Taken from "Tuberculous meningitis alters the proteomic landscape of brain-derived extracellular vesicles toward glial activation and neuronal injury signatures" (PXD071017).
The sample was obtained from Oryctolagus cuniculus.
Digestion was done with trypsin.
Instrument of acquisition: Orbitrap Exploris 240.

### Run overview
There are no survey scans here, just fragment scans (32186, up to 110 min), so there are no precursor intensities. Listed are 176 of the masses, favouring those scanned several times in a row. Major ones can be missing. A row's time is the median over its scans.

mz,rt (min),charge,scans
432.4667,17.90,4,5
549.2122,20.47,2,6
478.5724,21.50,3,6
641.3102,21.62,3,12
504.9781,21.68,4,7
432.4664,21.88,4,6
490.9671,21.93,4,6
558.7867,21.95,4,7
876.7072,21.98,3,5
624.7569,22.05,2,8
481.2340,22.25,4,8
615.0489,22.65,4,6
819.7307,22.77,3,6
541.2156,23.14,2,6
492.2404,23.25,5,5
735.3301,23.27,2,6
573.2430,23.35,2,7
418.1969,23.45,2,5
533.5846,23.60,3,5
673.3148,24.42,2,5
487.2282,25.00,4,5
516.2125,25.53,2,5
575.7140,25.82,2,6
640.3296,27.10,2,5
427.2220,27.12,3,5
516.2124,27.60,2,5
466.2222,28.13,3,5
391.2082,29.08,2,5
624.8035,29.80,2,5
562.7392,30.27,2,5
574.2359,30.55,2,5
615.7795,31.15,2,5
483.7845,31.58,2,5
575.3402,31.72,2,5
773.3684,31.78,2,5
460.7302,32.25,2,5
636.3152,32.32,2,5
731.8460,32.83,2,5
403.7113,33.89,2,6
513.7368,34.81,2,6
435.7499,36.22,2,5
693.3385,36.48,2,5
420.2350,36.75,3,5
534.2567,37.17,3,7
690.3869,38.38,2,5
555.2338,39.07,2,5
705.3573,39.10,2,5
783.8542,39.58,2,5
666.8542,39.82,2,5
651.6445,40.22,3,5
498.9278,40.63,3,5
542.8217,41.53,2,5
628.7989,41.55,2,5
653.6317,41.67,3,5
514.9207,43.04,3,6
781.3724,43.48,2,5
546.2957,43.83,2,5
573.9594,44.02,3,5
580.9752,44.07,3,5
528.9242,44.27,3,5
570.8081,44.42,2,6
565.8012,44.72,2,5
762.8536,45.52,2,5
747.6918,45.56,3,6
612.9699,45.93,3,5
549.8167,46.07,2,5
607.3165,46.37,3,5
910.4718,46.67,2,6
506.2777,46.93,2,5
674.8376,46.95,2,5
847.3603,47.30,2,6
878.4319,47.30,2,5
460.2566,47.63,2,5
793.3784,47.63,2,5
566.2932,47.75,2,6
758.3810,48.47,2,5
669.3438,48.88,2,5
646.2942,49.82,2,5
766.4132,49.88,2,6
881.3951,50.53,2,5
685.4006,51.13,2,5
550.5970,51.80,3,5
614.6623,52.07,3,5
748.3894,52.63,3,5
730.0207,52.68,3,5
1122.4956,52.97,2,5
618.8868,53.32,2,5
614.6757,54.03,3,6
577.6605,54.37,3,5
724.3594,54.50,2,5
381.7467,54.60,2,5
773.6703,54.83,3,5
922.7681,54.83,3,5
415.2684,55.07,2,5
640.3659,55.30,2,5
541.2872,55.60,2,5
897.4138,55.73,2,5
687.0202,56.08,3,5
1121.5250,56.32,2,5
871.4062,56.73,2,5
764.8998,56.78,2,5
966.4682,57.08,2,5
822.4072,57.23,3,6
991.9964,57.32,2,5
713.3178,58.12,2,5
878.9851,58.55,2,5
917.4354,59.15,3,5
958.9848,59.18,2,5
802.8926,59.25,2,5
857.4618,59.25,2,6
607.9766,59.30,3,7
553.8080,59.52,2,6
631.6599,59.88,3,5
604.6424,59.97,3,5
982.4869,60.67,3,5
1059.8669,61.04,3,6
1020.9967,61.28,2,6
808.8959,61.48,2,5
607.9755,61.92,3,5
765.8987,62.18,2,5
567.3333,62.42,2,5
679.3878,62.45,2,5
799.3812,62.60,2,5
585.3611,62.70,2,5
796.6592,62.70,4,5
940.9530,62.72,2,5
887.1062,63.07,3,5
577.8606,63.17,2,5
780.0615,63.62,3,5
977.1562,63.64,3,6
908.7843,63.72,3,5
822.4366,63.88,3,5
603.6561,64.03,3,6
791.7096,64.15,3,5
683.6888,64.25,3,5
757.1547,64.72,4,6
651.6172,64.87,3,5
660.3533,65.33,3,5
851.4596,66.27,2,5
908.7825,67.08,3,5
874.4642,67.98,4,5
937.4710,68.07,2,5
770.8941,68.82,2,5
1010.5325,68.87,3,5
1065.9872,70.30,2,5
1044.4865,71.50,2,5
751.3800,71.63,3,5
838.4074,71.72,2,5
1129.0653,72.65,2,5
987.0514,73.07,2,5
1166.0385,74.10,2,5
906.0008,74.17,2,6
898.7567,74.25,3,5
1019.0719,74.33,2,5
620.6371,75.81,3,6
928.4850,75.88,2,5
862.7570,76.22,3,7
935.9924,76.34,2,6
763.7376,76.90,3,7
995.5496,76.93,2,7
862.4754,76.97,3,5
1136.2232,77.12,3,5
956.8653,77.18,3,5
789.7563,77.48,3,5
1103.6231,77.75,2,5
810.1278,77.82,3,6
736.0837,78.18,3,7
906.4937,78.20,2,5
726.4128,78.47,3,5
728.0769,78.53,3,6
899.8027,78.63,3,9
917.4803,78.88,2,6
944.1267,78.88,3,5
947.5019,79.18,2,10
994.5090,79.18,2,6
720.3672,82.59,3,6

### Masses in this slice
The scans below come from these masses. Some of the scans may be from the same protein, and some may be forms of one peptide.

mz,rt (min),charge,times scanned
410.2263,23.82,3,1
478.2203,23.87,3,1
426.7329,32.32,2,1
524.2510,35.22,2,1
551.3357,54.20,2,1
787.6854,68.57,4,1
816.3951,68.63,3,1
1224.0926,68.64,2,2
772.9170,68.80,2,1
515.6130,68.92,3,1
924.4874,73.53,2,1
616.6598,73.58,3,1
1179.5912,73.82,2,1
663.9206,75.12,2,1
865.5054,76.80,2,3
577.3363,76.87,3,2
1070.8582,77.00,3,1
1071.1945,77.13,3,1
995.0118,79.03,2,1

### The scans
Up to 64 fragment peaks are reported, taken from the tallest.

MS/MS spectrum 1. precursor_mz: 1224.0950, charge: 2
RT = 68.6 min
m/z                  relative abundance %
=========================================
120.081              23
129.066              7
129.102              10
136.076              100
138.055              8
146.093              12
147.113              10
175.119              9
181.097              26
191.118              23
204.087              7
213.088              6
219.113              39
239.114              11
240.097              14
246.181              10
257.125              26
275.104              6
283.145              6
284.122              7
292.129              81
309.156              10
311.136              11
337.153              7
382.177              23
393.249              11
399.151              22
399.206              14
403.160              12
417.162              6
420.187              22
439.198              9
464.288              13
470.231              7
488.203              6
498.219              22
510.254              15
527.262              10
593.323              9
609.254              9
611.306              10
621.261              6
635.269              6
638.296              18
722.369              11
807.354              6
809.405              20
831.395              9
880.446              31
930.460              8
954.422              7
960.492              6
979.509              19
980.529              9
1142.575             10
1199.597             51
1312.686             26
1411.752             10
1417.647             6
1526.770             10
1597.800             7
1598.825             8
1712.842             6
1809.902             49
Peptide call: AFYQQPDADVIGYVASEEAFVK (prob. 0.99)
Identified fragments:
ion	m/z
immonium F	120.081
y1-H2O+	129.102
immonium Y	136.076
y1+	147.113
a2+	191.118
int. PD	213.088
b2+	219.113
y2+	246.181
int. QQ	257.125
int. PDA	284.122
int. YQ	292.129
b3+	382.177
y3+	393.249
int. PDAD	399.151
int. ASEE	417.162
int. YQQ	420.187
int. FYQ	439.198
y4+	464.288
int. PDADV	498.219
y5+	593.323
int. PDADVI	611.306
b5-NH3+	621.261
b5+	638.296
y6+	722.369
y7+	809.405
y8+	880.446
y9+	979.509
y10+	1142.575
y11+	1199.597
y12+	1312.686
y13+	1411.752
y14+	1526.770
y15+	1597.800
y16+	1712.842
y17+	1809.902

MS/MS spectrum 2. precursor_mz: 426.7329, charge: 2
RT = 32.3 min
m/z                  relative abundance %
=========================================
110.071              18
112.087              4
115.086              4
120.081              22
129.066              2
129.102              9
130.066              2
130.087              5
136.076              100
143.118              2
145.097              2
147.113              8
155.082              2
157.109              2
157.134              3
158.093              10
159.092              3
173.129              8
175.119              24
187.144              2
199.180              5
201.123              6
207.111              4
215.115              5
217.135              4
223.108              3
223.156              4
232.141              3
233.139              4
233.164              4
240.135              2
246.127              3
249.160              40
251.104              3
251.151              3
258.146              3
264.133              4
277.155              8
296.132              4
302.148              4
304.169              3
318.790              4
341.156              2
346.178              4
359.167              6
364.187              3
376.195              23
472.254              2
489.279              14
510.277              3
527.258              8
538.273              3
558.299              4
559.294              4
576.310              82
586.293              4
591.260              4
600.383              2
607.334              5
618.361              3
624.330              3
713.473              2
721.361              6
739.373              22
Peptide call: YLSGISGR (prob. 0.85) / YLSIGSGR (prob. 0.05) / LYSGISGR (prob. 0.05)
The peaks leave doubt about the order of one residue pair.
Identified fragments for the leading candidate:
ion	m/z
immonium R-NH3	112.087
immonium Y	136.076
y1-H2O+	157.109
y1-NH3+	158.093
int. LS-CO	173.129
y1+	175.119
int. LS	201.123
y2-NH3+	215.115
y2+	232.141
int. LSG-H2O	240.135
a2+	249.160
int. LSG	258.146
b2+	277.155
y3-NH3+	302.148
b3-H2O+	346.178
b3+	364.187
y5-NH3+	472.254
y5+	489.279
y6-H2O+	558.299
y6+	576.310

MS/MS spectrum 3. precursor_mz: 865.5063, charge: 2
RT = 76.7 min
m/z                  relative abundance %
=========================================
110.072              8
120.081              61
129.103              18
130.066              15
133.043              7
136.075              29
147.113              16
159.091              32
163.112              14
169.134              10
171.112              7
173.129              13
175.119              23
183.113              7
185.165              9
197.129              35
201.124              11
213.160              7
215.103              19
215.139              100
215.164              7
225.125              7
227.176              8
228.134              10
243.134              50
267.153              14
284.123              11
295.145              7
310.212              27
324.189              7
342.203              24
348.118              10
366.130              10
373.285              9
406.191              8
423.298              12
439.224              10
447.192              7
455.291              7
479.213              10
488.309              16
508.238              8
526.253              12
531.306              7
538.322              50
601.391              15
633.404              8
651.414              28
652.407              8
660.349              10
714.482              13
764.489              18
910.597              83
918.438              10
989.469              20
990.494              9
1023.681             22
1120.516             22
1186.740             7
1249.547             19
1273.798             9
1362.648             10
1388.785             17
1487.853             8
Peptide call: EIVDSYLPVILDLIK (prob. 0.99)
Identified fragments:
ion	m/z
y1-H2O+	129.103
immonium Y	136.075
y1+	147.113
int. PV-CO	169.134
int. IV-CO	185.165
int. PV	197.129
int. IV	213.160
int. VD	215.103
a2+	215.139
b2-H2O+	225.125
int. IL	227.176
b2+	243.134
int. LPV	310.212
b3-H2O+	324.189
b3+	342.203
int. DSY-H2O	348.118
int. DSY	366.130
y3+	373.285
int. LPVI	423.298
b4-H2O+	439.224
int. DSYL	479.213
y4+	488.309
b5-H2O+	526.253
int. PVILD	538.322
y5+	601.391
y6+	714.482
y8+	910.597
y9+	1023.681
y10+	1186.740
y11+	1273.798
y12+	1388.785
y13+	1487.853
Likely interfering peptide: FFWEMAEEEGWIR/2 at m/z 865.39, with y1+ 175.119, b2+ 295.145, y4+ 531.306, y5+ 660.349, y7+ 918.438, y8+ 989.469, y9+ 1120.516, y10+ 1249.547

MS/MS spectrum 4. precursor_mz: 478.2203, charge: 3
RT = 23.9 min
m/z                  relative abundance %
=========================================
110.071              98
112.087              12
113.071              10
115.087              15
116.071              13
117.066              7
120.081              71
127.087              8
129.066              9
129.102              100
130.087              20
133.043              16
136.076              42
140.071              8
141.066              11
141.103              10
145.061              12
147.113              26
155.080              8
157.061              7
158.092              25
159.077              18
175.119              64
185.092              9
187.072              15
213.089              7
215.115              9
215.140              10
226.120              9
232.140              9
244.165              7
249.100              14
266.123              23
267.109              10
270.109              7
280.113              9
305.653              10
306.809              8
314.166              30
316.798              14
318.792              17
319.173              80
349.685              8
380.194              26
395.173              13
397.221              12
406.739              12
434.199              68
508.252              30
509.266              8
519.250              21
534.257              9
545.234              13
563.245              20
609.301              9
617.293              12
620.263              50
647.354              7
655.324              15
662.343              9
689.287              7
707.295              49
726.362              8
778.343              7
Peptide call: LEHQFASGEDSGR (prob. 0.99)
Identified fragments:
ion	m/z
immonium H	110.071
immonium R-NH3	112.087
int. SG-CO	117.066
immonium F	120.081
int. AS-H2O	141.066
int. SG	145.061
y1-NH3+	158.092
int. AS	159.077
y1+	175.119
int. GE	187.072
y2-NH3+	215.115
a2+	215.140
y2+	232.140
int. EH-H2O	249.100
int. HQ	266.123
int. EH	267.109
y3+	319.173
b3+	380.194
y4+	434.199
b4+	508.252
y5-H2O+	545.234
y5+	563.245
y6+	620.263
b5+	655.324
y7-H2O+	689.287
y7+	707.295
b6+	726.362
y8+	778.343

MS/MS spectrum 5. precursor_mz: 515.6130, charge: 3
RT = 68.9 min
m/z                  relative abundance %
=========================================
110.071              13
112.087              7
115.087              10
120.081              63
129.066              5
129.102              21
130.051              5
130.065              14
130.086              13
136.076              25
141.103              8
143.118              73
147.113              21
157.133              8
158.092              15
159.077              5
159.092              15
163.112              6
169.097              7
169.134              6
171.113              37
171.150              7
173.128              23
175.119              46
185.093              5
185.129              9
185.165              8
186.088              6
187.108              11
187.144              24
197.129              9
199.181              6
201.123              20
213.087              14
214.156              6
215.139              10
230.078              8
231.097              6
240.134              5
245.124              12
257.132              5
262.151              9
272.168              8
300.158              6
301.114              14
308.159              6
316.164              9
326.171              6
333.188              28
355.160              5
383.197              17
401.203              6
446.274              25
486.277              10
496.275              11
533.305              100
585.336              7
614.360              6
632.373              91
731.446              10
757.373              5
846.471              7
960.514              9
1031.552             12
Peptide call: GLETIANDVVSLASR (prob. 0.99)
Identified fragments:
ion	m/z
immonium R-NH3	112.087
a2+	143.118
int. IA-CO	157.133
y1-NH3+	158.092
int. AS	159.077
int. VS-H2O	169.097
b2+	171.113
int. SL-CO	173.128
y1+	175.119
int. IA	185.129
int. AN	186.088
int. VS	187.108
int. TI-CO	187.144
int. TI-H2O	197.129
int. SL	201.123
int. ET-H2O	213.087
int. TI	215.139
int. ND	230.078
int. ET	231.097
y2-NH3+	245.124
y2+	262.151
b3+	300.158
int. AND	301.114
y3-NH3+	316.164
y3+	333.188
b4-H2O+	383.197
b4+	401.203
y4+	446.274
b5-H2O+	496.275
y5+	533.305
y6-H2O+	614.360
y6+	632.373
y7+	731.446
y8+	846.471
y9+	960.514
y10+	1031.552

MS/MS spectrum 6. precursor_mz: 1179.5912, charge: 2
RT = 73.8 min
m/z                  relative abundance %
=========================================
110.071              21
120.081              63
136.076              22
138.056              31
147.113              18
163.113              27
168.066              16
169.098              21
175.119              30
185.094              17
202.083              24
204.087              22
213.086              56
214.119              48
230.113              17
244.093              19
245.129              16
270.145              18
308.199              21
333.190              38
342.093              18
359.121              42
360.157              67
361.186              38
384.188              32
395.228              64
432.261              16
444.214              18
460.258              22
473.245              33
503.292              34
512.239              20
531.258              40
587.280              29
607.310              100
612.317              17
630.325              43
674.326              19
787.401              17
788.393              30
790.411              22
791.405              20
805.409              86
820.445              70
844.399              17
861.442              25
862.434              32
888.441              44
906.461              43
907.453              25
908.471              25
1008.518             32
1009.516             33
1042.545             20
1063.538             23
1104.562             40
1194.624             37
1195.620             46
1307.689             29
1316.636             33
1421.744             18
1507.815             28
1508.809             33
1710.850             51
Peptide call: DQDLNTYSLLSVFAATDGGITR selected as M+1 (prob. 0.85)
Identified fragments:
ion	m/z
immonium F	120.081
immonium Y	136.076
y1+	175.119
b2+	244.093
b3-NH3+	342.093
b3+	359.121
y5+	503.292
y8+	790.411
y9+	861.442
y10+	1008.518
y10+ M+1	1009.516
y12+	1194.624
y12+ M+1	1195.620
y13+	1307.689
y15+	1507.815
y15+ M+1	1508.809

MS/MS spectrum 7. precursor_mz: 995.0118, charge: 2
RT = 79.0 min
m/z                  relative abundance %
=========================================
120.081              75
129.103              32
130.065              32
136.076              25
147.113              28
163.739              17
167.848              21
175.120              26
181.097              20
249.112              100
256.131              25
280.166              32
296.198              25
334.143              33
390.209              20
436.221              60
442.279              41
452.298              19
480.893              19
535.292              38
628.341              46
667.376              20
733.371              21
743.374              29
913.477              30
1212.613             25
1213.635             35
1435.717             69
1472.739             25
Peptide call: unassigned

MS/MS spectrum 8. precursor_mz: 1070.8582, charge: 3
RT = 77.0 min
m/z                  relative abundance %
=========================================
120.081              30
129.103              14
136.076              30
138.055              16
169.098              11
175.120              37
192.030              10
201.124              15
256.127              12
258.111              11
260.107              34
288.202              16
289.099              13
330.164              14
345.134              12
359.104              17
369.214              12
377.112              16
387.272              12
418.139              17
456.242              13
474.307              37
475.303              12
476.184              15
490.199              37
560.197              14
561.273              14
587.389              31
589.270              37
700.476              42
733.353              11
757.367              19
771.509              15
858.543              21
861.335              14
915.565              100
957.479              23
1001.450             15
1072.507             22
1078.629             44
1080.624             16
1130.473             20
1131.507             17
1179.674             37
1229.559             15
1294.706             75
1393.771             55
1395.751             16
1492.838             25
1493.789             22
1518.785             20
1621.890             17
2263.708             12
Peptide call: VC(cam)SELPASISQEC(cam)QEVVDTYGSAILSVLR (prob. 0.99)
Identified fragments:
ion	m/z
immonium Y	136.076
int. PA	169.098
y1+	175.120
int. SI	201.124
int. QE	258.111
b2+	260.107
y2+	288.202
int. C(cam)Q	289.099
int. C(cam)SE-H2O	359.104
int. LPAS	369.214
int. C(cam)SE	377.112
y3+	387.272
int. QEC(cam)	418.139
y4+	474.307
b4+	476.184
int. C(cam)SEL	490.199
a5+	561.273
y5+	587.389
b5+	589.270
y6+	700.476
b7+	757.367
y7+	771.509
y8+	858.543
y9+	915.565
b9+	957.479
y10+	1078.629
y11+	1179.674
y12+	1294.706
y13+	1393.771
y14+	1492.838
y15+	1621.890

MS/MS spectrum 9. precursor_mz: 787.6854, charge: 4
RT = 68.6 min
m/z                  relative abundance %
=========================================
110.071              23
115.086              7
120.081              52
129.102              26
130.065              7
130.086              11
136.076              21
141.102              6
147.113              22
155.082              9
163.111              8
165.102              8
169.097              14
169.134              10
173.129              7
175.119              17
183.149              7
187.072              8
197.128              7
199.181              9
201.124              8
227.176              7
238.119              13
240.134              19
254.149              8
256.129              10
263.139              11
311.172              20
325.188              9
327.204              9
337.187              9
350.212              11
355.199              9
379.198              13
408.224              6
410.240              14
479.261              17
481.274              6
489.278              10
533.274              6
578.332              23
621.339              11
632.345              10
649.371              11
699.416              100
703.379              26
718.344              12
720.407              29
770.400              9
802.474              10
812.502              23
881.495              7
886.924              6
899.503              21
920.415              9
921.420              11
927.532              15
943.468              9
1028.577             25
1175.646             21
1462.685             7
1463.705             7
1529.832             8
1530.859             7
Peptide call: AAPAPAAAVPPPSPGVAPVPTGVFTDIPISNIR (prob. 0.90)
Identified fragments:
ion	m/z
a2+	115.086
immonium F	120.081
int. AP-CO	141.102
int. PG	155.082
int. AP	169.097
int. VP-CO	169.134
int. IS-CO	173.129
y1+	175.119
int. VP	197.128
int. IS	201.124
int. PTG-H2O	238.119
b3+	240.134
int. PGV	254.149
int. PTG	256.129
b4+	311.172
int. PGVA	325.188
int. APAP	337.187
y6++	350.212
int. VPTG	355.199
int. PPPS	379.198
b5+	408.224
int. PAAAV	410.240
b6+	479.261
y4+	489.278
int. PPPSPG	533.274
b8+	621.339
y6+	699.416
b9+	720.407
y7+	812.502
y8+	927.532
y9+	1028.577
y10+	1175.646
y14+	1529.832

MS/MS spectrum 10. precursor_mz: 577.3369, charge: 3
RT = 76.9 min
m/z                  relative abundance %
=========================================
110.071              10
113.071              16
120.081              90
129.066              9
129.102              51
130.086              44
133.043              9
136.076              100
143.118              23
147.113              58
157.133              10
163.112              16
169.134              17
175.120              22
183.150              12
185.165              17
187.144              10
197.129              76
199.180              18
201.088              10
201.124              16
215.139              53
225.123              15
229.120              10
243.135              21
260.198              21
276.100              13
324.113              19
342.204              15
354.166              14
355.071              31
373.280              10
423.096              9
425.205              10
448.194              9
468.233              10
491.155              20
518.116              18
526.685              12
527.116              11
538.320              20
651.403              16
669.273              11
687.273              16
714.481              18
Same neutral mass as scan 3, at another charge and at about the same time. Recurring here: that scan's b2+, b3+, y1+, y3+ and y6+.
Peptide call: EIVDSYLPVILDLIK (prob. 0.90)
Identified fragments:
ion	m/z
y1-H2O+	129.102
y1-NH3+	130.086
immonium Y	136.076
y1+	147.113
y3++	187.144
a2+	215.139
b2-H2O+	225.123
b2+	243.135
y2+	260.198
b3+	342.204
y3+	373.280
y6+	714.481

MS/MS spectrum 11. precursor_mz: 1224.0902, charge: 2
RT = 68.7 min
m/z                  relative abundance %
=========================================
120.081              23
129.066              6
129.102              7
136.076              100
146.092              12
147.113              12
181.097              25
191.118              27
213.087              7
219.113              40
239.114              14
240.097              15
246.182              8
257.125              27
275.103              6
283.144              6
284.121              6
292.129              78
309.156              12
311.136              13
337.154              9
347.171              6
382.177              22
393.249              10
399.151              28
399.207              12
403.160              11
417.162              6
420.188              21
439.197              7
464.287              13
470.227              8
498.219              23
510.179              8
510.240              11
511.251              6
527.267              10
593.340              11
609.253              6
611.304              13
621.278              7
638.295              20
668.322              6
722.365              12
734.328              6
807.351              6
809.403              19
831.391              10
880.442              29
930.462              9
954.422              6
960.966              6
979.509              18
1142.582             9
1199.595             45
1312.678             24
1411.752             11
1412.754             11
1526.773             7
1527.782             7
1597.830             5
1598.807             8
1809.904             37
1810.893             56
Same precursor as scan 1 and at about the same time. Shared peaks include scan 1's y8+, y9+, y10+, y11+, y12+, y13+, y14+ and y17+.
Peptide call: AFYQQPDADVIGYVASEEAFVK (prob. 0.99)
Identified fragments:
ion	m/z
immonium F	120.081
y1-H2O+	129.102
immonium Y	136.076
y1+	147.113
a2+	191.118
int. PD	213.087
b2+	219.113
y2+	246.182
int. QQ	257.125
int. YQ	292.129
b3+	382.177
y3+	393.249
int. PDAD	399.151
int. ASEE	417.162
int. YQQ	420.188
int. FYQ	439.197
y4+	464.287
int. PDADV	498.219
b4+	510.240
int. PDADVI	611.304
b5+	638.295
y6+	722.365
y7+	809.403
y8+	880.442
y18-NH3++	960.966
y9+	979.509
y10+	1142.582
y11+	1199.595
y12+	1312.678
y13+	1411.752
y13+ M+1	1412.754
y14+	1526.773
y14+ M+1	1527.782
y17+	1809.904
y17+ M+1	1810.893

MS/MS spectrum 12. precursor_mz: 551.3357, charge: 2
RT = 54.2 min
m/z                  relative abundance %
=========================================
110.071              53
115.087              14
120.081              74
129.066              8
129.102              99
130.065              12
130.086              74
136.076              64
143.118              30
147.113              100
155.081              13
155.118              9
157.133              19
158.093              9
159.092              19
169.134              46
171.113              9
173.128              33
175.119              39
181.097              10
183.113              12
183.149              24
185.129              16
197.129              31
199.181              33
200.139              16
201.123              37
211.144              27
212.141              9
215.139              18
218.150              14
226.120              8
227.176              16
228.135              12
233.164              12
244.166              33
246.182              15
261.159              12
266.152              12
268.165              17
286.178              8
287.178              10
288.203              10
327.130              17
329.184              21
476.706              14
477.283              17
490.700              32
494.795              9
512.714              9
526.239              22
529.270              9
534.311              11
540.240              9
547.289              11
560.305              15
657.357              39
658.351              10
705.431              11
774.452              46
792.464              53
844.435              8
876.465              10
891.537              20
Peptide call: LPVSAGAFLVK (prob. 0.99)
Identified fragments:
ion	m/z
immonium F	120.081
y1-H2O+	129.102
y1-NH3+	130.086
y1+	147.113
a2+	183.149
b2+	211.144
y2+	246.182
y10++	494.795
y7+	705.431
y8-H2O+	774.452
y8+	792.464
y9+	891.537

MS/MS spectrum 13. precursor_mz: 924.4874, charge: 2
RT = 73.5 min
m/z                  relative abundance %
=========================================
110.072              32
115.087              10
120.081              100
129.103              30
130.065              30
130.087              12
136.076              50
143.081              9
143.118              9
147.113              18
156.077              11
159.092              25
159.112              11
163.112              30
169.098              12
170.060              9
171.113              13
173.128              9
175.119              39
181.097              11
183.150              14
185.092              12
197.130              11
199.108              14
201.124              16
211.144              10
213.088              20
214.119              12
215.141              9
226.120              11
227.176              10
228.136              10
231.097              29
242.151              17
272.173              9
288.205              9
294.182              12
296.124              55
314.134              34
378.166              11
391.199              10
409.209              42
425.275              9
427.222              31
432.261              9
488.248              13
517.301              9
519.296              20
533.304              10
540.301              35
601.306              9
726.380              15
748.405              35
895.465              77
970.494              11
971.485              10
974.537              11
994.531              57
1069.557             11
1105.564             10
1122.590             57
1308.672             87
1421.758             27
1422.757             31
Peptide call: DPTLLWQVFGSATGVTR (prob. 0.99)
Identified fragments:
ion	m/z
immonium F	120.081
immonium W	159.092
int. PT-CO	171.113
int. VT-CO	173.128
y1+	175.119
int. PT-H2O	181.097
a2+	185.092
int. TL-H2O	197.130
int. PT	199.108
int. VT	201.124
b2+	213.088
int. TL	215.141
int. LL	227.176
int. QV	228.136
b3-H2O+	296.124
b3+	314.134
int. VFGS	391.199
b4-H2O+	409.209
int. PTLL	425.275
b4+	427.222
y4+	432.261
y5+	533.304
b5+	540.301
b6+	726.380
y8+	748.405
y9+	895.465
y10+	994.531
y11-NH3+	1105.564
y11+	1122.590
y12+	1308.672
y13+	1421.758
y13+ M+1	1422.757

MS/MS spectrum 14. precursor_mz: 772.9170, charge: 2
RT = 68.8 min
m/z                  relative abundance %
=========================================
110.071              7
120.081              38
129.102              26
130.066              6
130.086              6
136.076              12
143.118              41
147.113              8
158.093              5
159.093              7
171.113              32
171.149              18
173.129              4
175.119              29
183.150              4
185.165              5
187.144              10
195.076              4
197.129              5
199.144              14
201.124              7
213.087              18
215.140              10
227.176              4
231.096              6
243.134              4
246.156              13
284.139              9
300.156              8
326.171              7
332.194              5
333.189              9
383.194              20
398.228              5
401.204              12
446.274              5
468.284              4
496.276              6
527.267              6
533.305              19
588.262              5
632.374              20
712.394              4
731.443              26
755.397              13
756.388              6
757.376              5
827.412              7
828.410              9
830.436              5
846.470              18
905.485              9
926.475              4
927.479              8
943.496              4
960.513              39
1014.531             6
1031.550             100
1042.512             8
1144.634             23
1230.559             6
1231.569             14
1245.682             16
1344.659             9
The same neutral mass as scan 5, in a different charge state and at about the same time. The peaks in common include that scan's y3+, y4+, y5+, y6+, y7+, y8+, y9+ and y10+.
Peptide call: GLETIANDVVSLASR (prob. 0.99)
Identified fragments:
ion	m/z
a2+	143.118
y1-NH3+	158.093
b2+	171.113
int. VV-CO	171.149
int. SL-CO	173.129
y1+	175.119
int. TI-CO	187.144
int. TI-H2O	197.129
int. VV	199.144
int. SL	201.124
int. ET-H2O	213.087
int. TI	215.140
int. ET	231.096
int. LE	243.134
b3+	300.156
y3+	333.189
b4-H2O+	383.194
b4+	401.204
y4+	446.274
b5-H2O+	496.276
y5+	533.305
y6+	632.374
y7+	731.443
y8+	846.470
y9+	960.513
y10-NH3+	1014.531
y10+	1031.550
y11+	1144.634
y12+	1245.682

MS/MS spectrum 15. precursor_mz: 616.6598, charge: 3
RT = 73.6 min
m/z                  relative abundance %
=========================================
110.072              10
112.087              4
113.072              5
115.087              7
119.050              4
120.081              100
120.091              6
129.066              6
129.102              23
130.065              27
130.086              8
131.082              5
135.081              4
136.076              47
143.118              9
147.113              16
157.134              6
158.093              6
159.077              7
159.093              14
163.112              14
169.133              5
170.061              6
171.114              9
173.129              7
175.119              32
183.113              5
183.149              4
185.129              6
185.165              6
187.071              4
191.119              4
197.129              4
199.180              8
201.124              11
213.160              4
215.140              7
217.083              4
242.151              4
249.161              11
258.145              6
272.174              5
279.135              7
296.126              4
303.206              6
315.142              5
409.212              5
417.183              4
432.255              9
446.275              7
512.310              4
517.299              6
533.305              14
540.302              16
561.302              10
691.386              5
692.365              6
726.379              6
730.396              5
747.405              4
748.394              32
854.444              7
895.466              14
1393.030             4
The same neutral mass as scan 13, at another charge and at about the same time. Recurring here: that scan's b5+, b6+, y1+, y4+, y5+, y8+ and y9+.
Peptide call: DPTLLWQVFGSATGVTR (prob. 0.99)
Identified fragments:
ion	m/z
immonium R-NH3	112.087
immonium F	120.081
int. SA-CO	131.082
y1-NH3+	158.093
int. SA	159.077
immonium W	159.093
int. VT-CO	173.129
y1+	175.119
int. VT-H2O	183.113
int. TL-H2O	197.129
int. VT	201.124
int. TL	215.140
int. TGV	258.145
b3-H2O+	296.126
b4-H2O+	409.212
y4+	432.255
a5+	512.310
y5+	533.305
b5+	540.302
b6+	726.379
y8+	748.394
b7+	854.444
y9+	895.466

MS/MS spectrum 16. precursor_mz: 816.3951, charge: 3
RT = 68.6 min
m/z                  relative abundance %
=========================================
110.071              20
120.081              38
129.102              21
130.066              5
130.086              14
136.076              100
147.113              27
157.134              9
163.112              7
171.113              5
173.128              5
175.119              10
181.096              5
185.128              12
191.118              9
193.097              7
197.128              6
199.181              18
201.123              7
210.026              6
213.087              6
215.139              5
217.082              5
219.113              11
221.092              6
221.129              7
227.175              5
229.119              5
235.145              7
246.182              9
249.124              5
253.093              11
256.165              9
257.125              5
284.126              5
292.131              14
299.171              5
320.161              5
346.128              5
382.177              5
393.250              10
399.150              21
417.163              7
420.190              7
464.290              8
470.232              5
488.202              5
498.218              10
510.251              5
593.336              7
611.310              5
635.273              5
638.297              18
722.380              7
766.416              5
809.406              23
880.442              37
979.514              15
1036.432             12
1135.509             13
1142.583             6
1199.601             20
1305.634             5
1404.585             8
The same neutral mass as scan 11, in a different charge state and at about the same time. Recurring here: scan 11's y3+, y4+, y6+, y7+, y8+, y9+, y10+ and y11+.
Peptide call: AFYQQPDADVIGYVASEEAFVK (prob. 0.99)
Identified fragments:
ion	m/z
immonium F	120.081
y1-H2O+	129.102
y1-NH3+	130.086
immonium Y	136.076
y1+	147.113
int. IG	171.113
a2+	191.118
int. GY-CO	193.097
y3++	197.128
int. PD	213.087
int. SE	217.082
b2+	219.113
int. GY	221.092
y2+	246.182
int. QQ	257.125
int. PDA	284.126
int. YQ	292.131
int. GYV	320.161
int. SEE	346.128
b3+	382.177
y3+	393.250
int. PDAD	399.150
int. ASEE	417.163
int. YQQ	420.190
y4+	464.290
int. PDADV	498.218
y5+	593.336
b5+	638.297
y6+	722.380
y7+	809.406
y8+	880.442
y9+	979.514
b9+	1036.432
b10+	1135.509
y10+	1142.583
y11+	1199.601
b12+	1305.634

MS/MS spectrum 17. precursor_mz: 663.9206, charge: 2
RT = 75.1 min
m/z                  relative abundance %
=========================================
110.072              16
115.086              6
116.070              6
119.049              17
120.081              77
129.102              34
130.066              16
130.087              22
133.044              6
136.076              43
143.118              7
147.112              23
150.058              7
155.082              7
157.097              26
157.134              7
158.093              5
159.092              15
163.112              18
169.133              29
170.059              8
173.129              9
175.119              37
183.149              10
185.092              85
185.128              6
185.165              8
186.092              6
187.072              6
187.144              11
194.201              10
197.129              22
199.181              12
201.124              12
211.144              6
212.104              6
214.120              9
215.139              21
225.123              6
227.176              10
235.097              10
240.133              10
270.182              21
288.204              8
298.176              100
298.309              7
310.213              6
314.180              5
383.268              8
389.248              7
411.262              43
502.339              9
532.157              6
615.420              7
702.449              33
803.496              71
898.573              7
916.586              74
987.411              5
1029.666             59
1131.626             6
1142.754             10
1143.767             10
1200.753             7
Peptide call: SLPLLLITKNSK (prob. 0.90)
Identified fragments:
ion	m/z
y1-H2O+	129.102
y1-NH3+	130.087
y1+	147.112
a2+	173.129
b2+	201.124
a3+	270.182
b3+	298.176
a4+	383.268
b4+	411.262
y7+	803.496
y8-H2O+	898.573
y8+	916.586
y9+	1029.666

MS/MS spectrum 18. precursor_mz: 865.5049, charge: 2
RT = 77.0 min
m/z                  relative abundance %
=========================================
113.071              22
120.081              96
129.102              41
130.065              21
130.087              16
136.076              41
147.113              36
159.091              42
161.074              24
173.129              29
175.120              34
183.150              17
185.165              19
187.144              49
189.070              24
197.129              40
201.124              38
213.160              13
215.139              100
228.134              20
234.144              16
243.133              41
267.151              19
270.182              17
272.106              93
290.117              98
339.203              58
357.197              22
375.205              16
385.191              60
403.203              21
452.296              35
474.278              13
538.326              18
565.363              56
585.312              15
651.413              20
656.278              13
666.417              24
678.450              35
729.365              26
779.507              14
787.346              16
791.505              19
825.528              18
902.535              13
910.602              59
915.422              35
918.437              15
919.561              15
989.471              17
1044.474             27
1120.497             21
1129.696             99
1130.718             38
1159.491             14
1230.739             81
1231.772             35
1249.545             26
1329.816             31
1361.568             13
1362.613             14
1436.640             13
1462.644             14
Same precursor as scan 3 and at about the same time. Recurring here: that scan's b2+, y1+ and y8+.
Peptide call: EIVDSYLPVILDLIK (prob. 0.60)
Identified fragments:
ion	m/z
y1-H2O+	129.102
y1-NH3+	130.087
immonium Y	136.076
y1+	147.113
a2+	215.139
b2+	243.133
y8+	910.602

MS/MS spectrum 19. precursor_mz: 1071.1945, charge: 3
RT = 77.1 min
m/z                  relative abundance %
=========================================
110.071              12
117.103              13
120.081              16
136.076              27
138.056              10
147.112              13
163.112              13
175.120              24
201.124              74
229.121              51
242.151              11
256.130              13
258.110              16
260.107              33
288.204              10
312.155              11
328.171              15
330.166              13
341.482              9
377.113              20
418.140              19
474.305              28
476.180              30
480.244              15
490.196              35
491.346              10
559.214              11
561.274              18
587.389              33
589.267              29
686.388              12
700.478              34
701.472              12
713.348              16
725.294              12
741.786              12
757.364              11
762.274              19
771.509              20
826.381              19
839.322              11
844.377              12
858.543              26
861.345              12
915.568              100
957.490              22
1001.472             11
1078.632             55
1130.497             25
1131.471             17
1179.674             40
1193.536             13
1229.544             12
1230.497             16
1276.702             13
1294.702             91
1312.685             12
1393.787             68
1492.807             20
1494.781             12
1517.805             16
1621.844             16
Peptide call: VC(cam)SELPASISQEC(cam)QEVVDTYGSAILSVLR selected as M+1 (prob. 0.95)
Identified fragments:
ion	m/z
immonium Y	136.076
y1+	175.120
int. SI	201.124
int. EV	229.121
int. PAS	256.130
int. QE	258.110
b2+	260.107
y2+	288.204
int. SEL-H2O	312.155
int. SEL	330.166
int. C(cam)SE	377.113
int. QEC(cam)	418.140
y4+	474.305
b4+	476.180
int. C(cam)SEL	490.196
a5+	561.274
y5+	587.389
b5+	589.267
y6+	700.478
b7+	757.364
y7+	771.509
b8-H2O+	826.381
b8+	844.377
y8+	858.543
y9+	915.568
b9+	957.490
y10+	1078.632
y11+	1179.674
y12-H2O+	1276.702
y12+	1294.702
y13+	1393.787

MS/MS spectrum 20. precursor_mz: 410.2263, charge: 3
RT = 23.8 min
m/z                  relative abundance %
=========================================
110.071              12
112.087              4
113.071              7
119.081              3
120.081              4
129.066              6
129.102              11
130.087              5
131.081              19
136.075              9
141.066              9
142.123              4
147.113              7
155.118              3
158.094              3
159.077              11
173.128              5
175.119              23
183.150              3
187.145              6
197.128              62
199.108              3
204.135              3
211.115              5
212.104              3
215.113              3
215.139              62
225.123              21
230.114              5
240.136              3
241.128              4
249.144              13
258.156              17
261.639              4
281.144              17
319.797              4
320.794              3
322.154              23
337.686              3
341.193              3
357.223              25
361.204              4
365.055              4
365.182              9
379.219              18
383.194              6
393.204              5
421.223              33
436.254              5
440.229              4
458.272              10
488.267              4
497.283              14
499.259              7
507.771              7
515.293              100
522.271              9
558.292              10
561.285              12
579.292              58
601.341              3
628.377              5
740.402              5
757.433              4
Peptide call: LTQEPESIRR (prob. 0.90)
Identified fragments:
ion	m/z
immonium R-NH3	112.087
y1-NH3+	158.094
y1+	175.119
a2+	187.145
b2-H2O+	197.128
b2+	215.139
int. SIR	357.223
y6++	379.219
y8-NH3++	499.259
y8++	507.771
y9++	558.292
y6-NH3+	740.402
y6+	757.433

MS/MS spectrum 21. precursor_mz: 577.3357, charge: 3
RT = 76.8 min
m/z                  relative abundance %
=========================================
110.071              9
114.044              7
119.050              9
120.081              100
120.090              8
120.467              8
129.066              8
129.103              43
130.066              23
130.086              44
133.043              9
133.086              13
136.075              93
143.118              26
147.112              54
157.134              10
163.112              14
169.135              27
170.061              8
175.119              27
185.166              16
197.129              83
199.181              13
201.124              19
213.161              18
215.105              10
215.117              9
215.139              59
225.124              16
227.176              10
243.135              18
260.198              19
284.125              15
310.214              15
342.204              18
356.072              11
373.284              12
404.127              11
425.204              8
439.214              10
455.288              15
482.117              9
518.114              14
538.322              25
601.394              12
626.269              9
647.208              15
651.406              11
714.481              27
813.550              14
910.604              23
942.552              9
The same precursor as scan 10 and at about the same time. Recurring here: that scan's b2+, b3+, y1+, y2+, y3+ and y6+.
Peptide call: EIVDSYLPVILDLIK (prob. 0.99)
Identified fragments:
ion	m/z
y1-H2O+	129.103
y1-NH3+	130.086
immonium Y	136.075
y1+	147.112
a2+	215.139
b2-H2O+	225.124
b2+	243.135
y2+	260.198
int. LPV	310.214
b3+	342.204
y3+	373.284
int. ILDL	455.288
y5+	601.394
y6+	714.481
y7+	813.550
y8+	910.604

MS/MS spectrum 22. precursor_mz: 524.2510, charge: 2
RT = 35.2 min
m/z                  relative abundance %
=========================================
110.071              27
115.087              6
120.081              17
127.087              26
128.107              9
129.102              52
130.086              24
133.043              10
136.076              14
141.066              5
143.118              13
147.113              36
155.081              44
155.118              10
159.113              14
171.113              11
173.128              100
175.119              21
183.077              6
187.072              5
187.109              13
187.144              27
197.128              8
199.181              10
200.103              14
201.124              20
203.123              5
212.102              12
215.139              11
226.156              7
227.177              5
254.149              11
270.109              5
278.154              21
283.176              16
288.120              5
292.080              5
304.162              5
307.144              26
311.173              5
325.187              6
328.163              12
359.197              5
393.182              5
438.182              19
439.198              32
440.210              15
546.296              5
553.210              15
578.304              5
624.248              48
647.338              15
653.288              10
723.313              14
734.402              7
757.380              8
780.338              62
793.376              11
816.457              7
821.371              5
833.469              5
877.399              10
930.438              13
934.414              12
Peptide call: LGPGVADMC(cam)K (prob. 0.99)
Identified fragments:
ion	m/z
y1-H2O+	129.102
y1-NH3+	130.086
immonium C(cam)	133.043
a2+	143.118
y1+	147.113
b2+	171.113
int. GPG	212.102
int. PGV	254.149
y2+	307.144
int. GPGV	311.173
b4+	325.187
y3+	438.182
y8++	439.198
int. PGVAD	440.210
y4+	553.210
y5+	624.248
y6+	723.313
y7+	780.338
y8+	877.399
y9+	934.414

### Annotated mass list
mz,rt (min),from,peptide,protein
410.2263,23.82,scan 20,LTQEPESIRR,CLTB
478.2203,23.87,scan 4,LEHQFASGEDSGR,Alpha-mannosidase (A0A5F9DDJ5)
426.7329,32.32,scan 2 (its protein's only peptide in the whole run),YLSGISGR,CDH5 (rests on one peptide)
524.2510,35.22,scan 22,LGPGVADMC(cam)K,PSAP
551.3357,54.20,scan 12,LPVSAGAFLVK,Alpha-mannosidase (A0A5F9DDJ5)
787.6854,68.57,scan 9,AAPAPAAAVPPPSPGVAPVPTGVFTDIPISNIR,DLAT
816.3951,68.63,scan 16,AFYQQPDADVIGYVASEEAFVK,CLTB
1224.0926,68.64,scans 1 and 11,AFYQQPDADVIGYVASEEAFVK,CLTB
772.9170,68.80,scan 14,GLETIANDVVSLASR,DLAT
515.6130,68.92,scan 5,GLETIANDVVSLASR,DLAT
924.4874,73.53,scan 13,DPTLLWQVFGSATGVTR,CACNA2D2
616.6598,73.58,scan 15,DPTLLWQVFGSATGVTR,CACNA2D2
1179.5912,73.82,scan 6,DQDLNTYSLLSVFAATDGGITR selected as M+1,CACNA2D2
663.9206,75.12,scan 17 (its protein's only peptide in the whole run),SLPLLLITKNSK,ZSWIM2 (rests on one peptide)
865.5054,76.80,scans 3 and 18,EIVDSYLPVILDLIK,PSAP
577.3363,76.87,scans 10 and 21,EIVDSYLPVILDLIK,PSAP
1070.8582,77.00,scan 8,VC(cam)SELPASISQEC(cam)QEVVDTYGSAILSVLR,PSAP
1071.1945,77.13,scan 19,VC(cam)SELPASISQEC(cam)QEVVDTYGSAILSVLR selected as M+1,PSAP
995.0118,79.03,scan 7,unknown,-

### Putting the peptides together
- Scans 1, 11, 16 and 20: 2 peptides of Clathrin light chain (CLTB, G1T868). These scans cover residues 93-102 and 157-178 of its 294 residues.
- Scans 3, 8, 10, 19, 21 and 22: 3 peptides of Prosaposin (PSAP, A0A5F9C0Z4). These scans cover residues 108-122, 233-242 and 348-376 of its 531 residues. Scan 18 may belong here too.
- Scans 4 and 12: 2 peptides of Alpha-mannosidase (A0A5F9DDJ5). These scans cover residues 529-539 and 904-916 of its 1007 residues.
- Scans 5, 9 and 14: 2 peptides of Acetyltransferase component of pyruvate dehydrogenase complex (DLAT, G1T9S4). These scans cover residues 396-428 and 532-546 of its 646 residues.
- Scans 6, 13 and 15: 2 peptides of Calcium voltage-gated channel auxiliary subunit alpha2delta 2 (CACNA2D2, G1TWP7). These scans cover residues 83-99 and 581-602 of its 984 residues.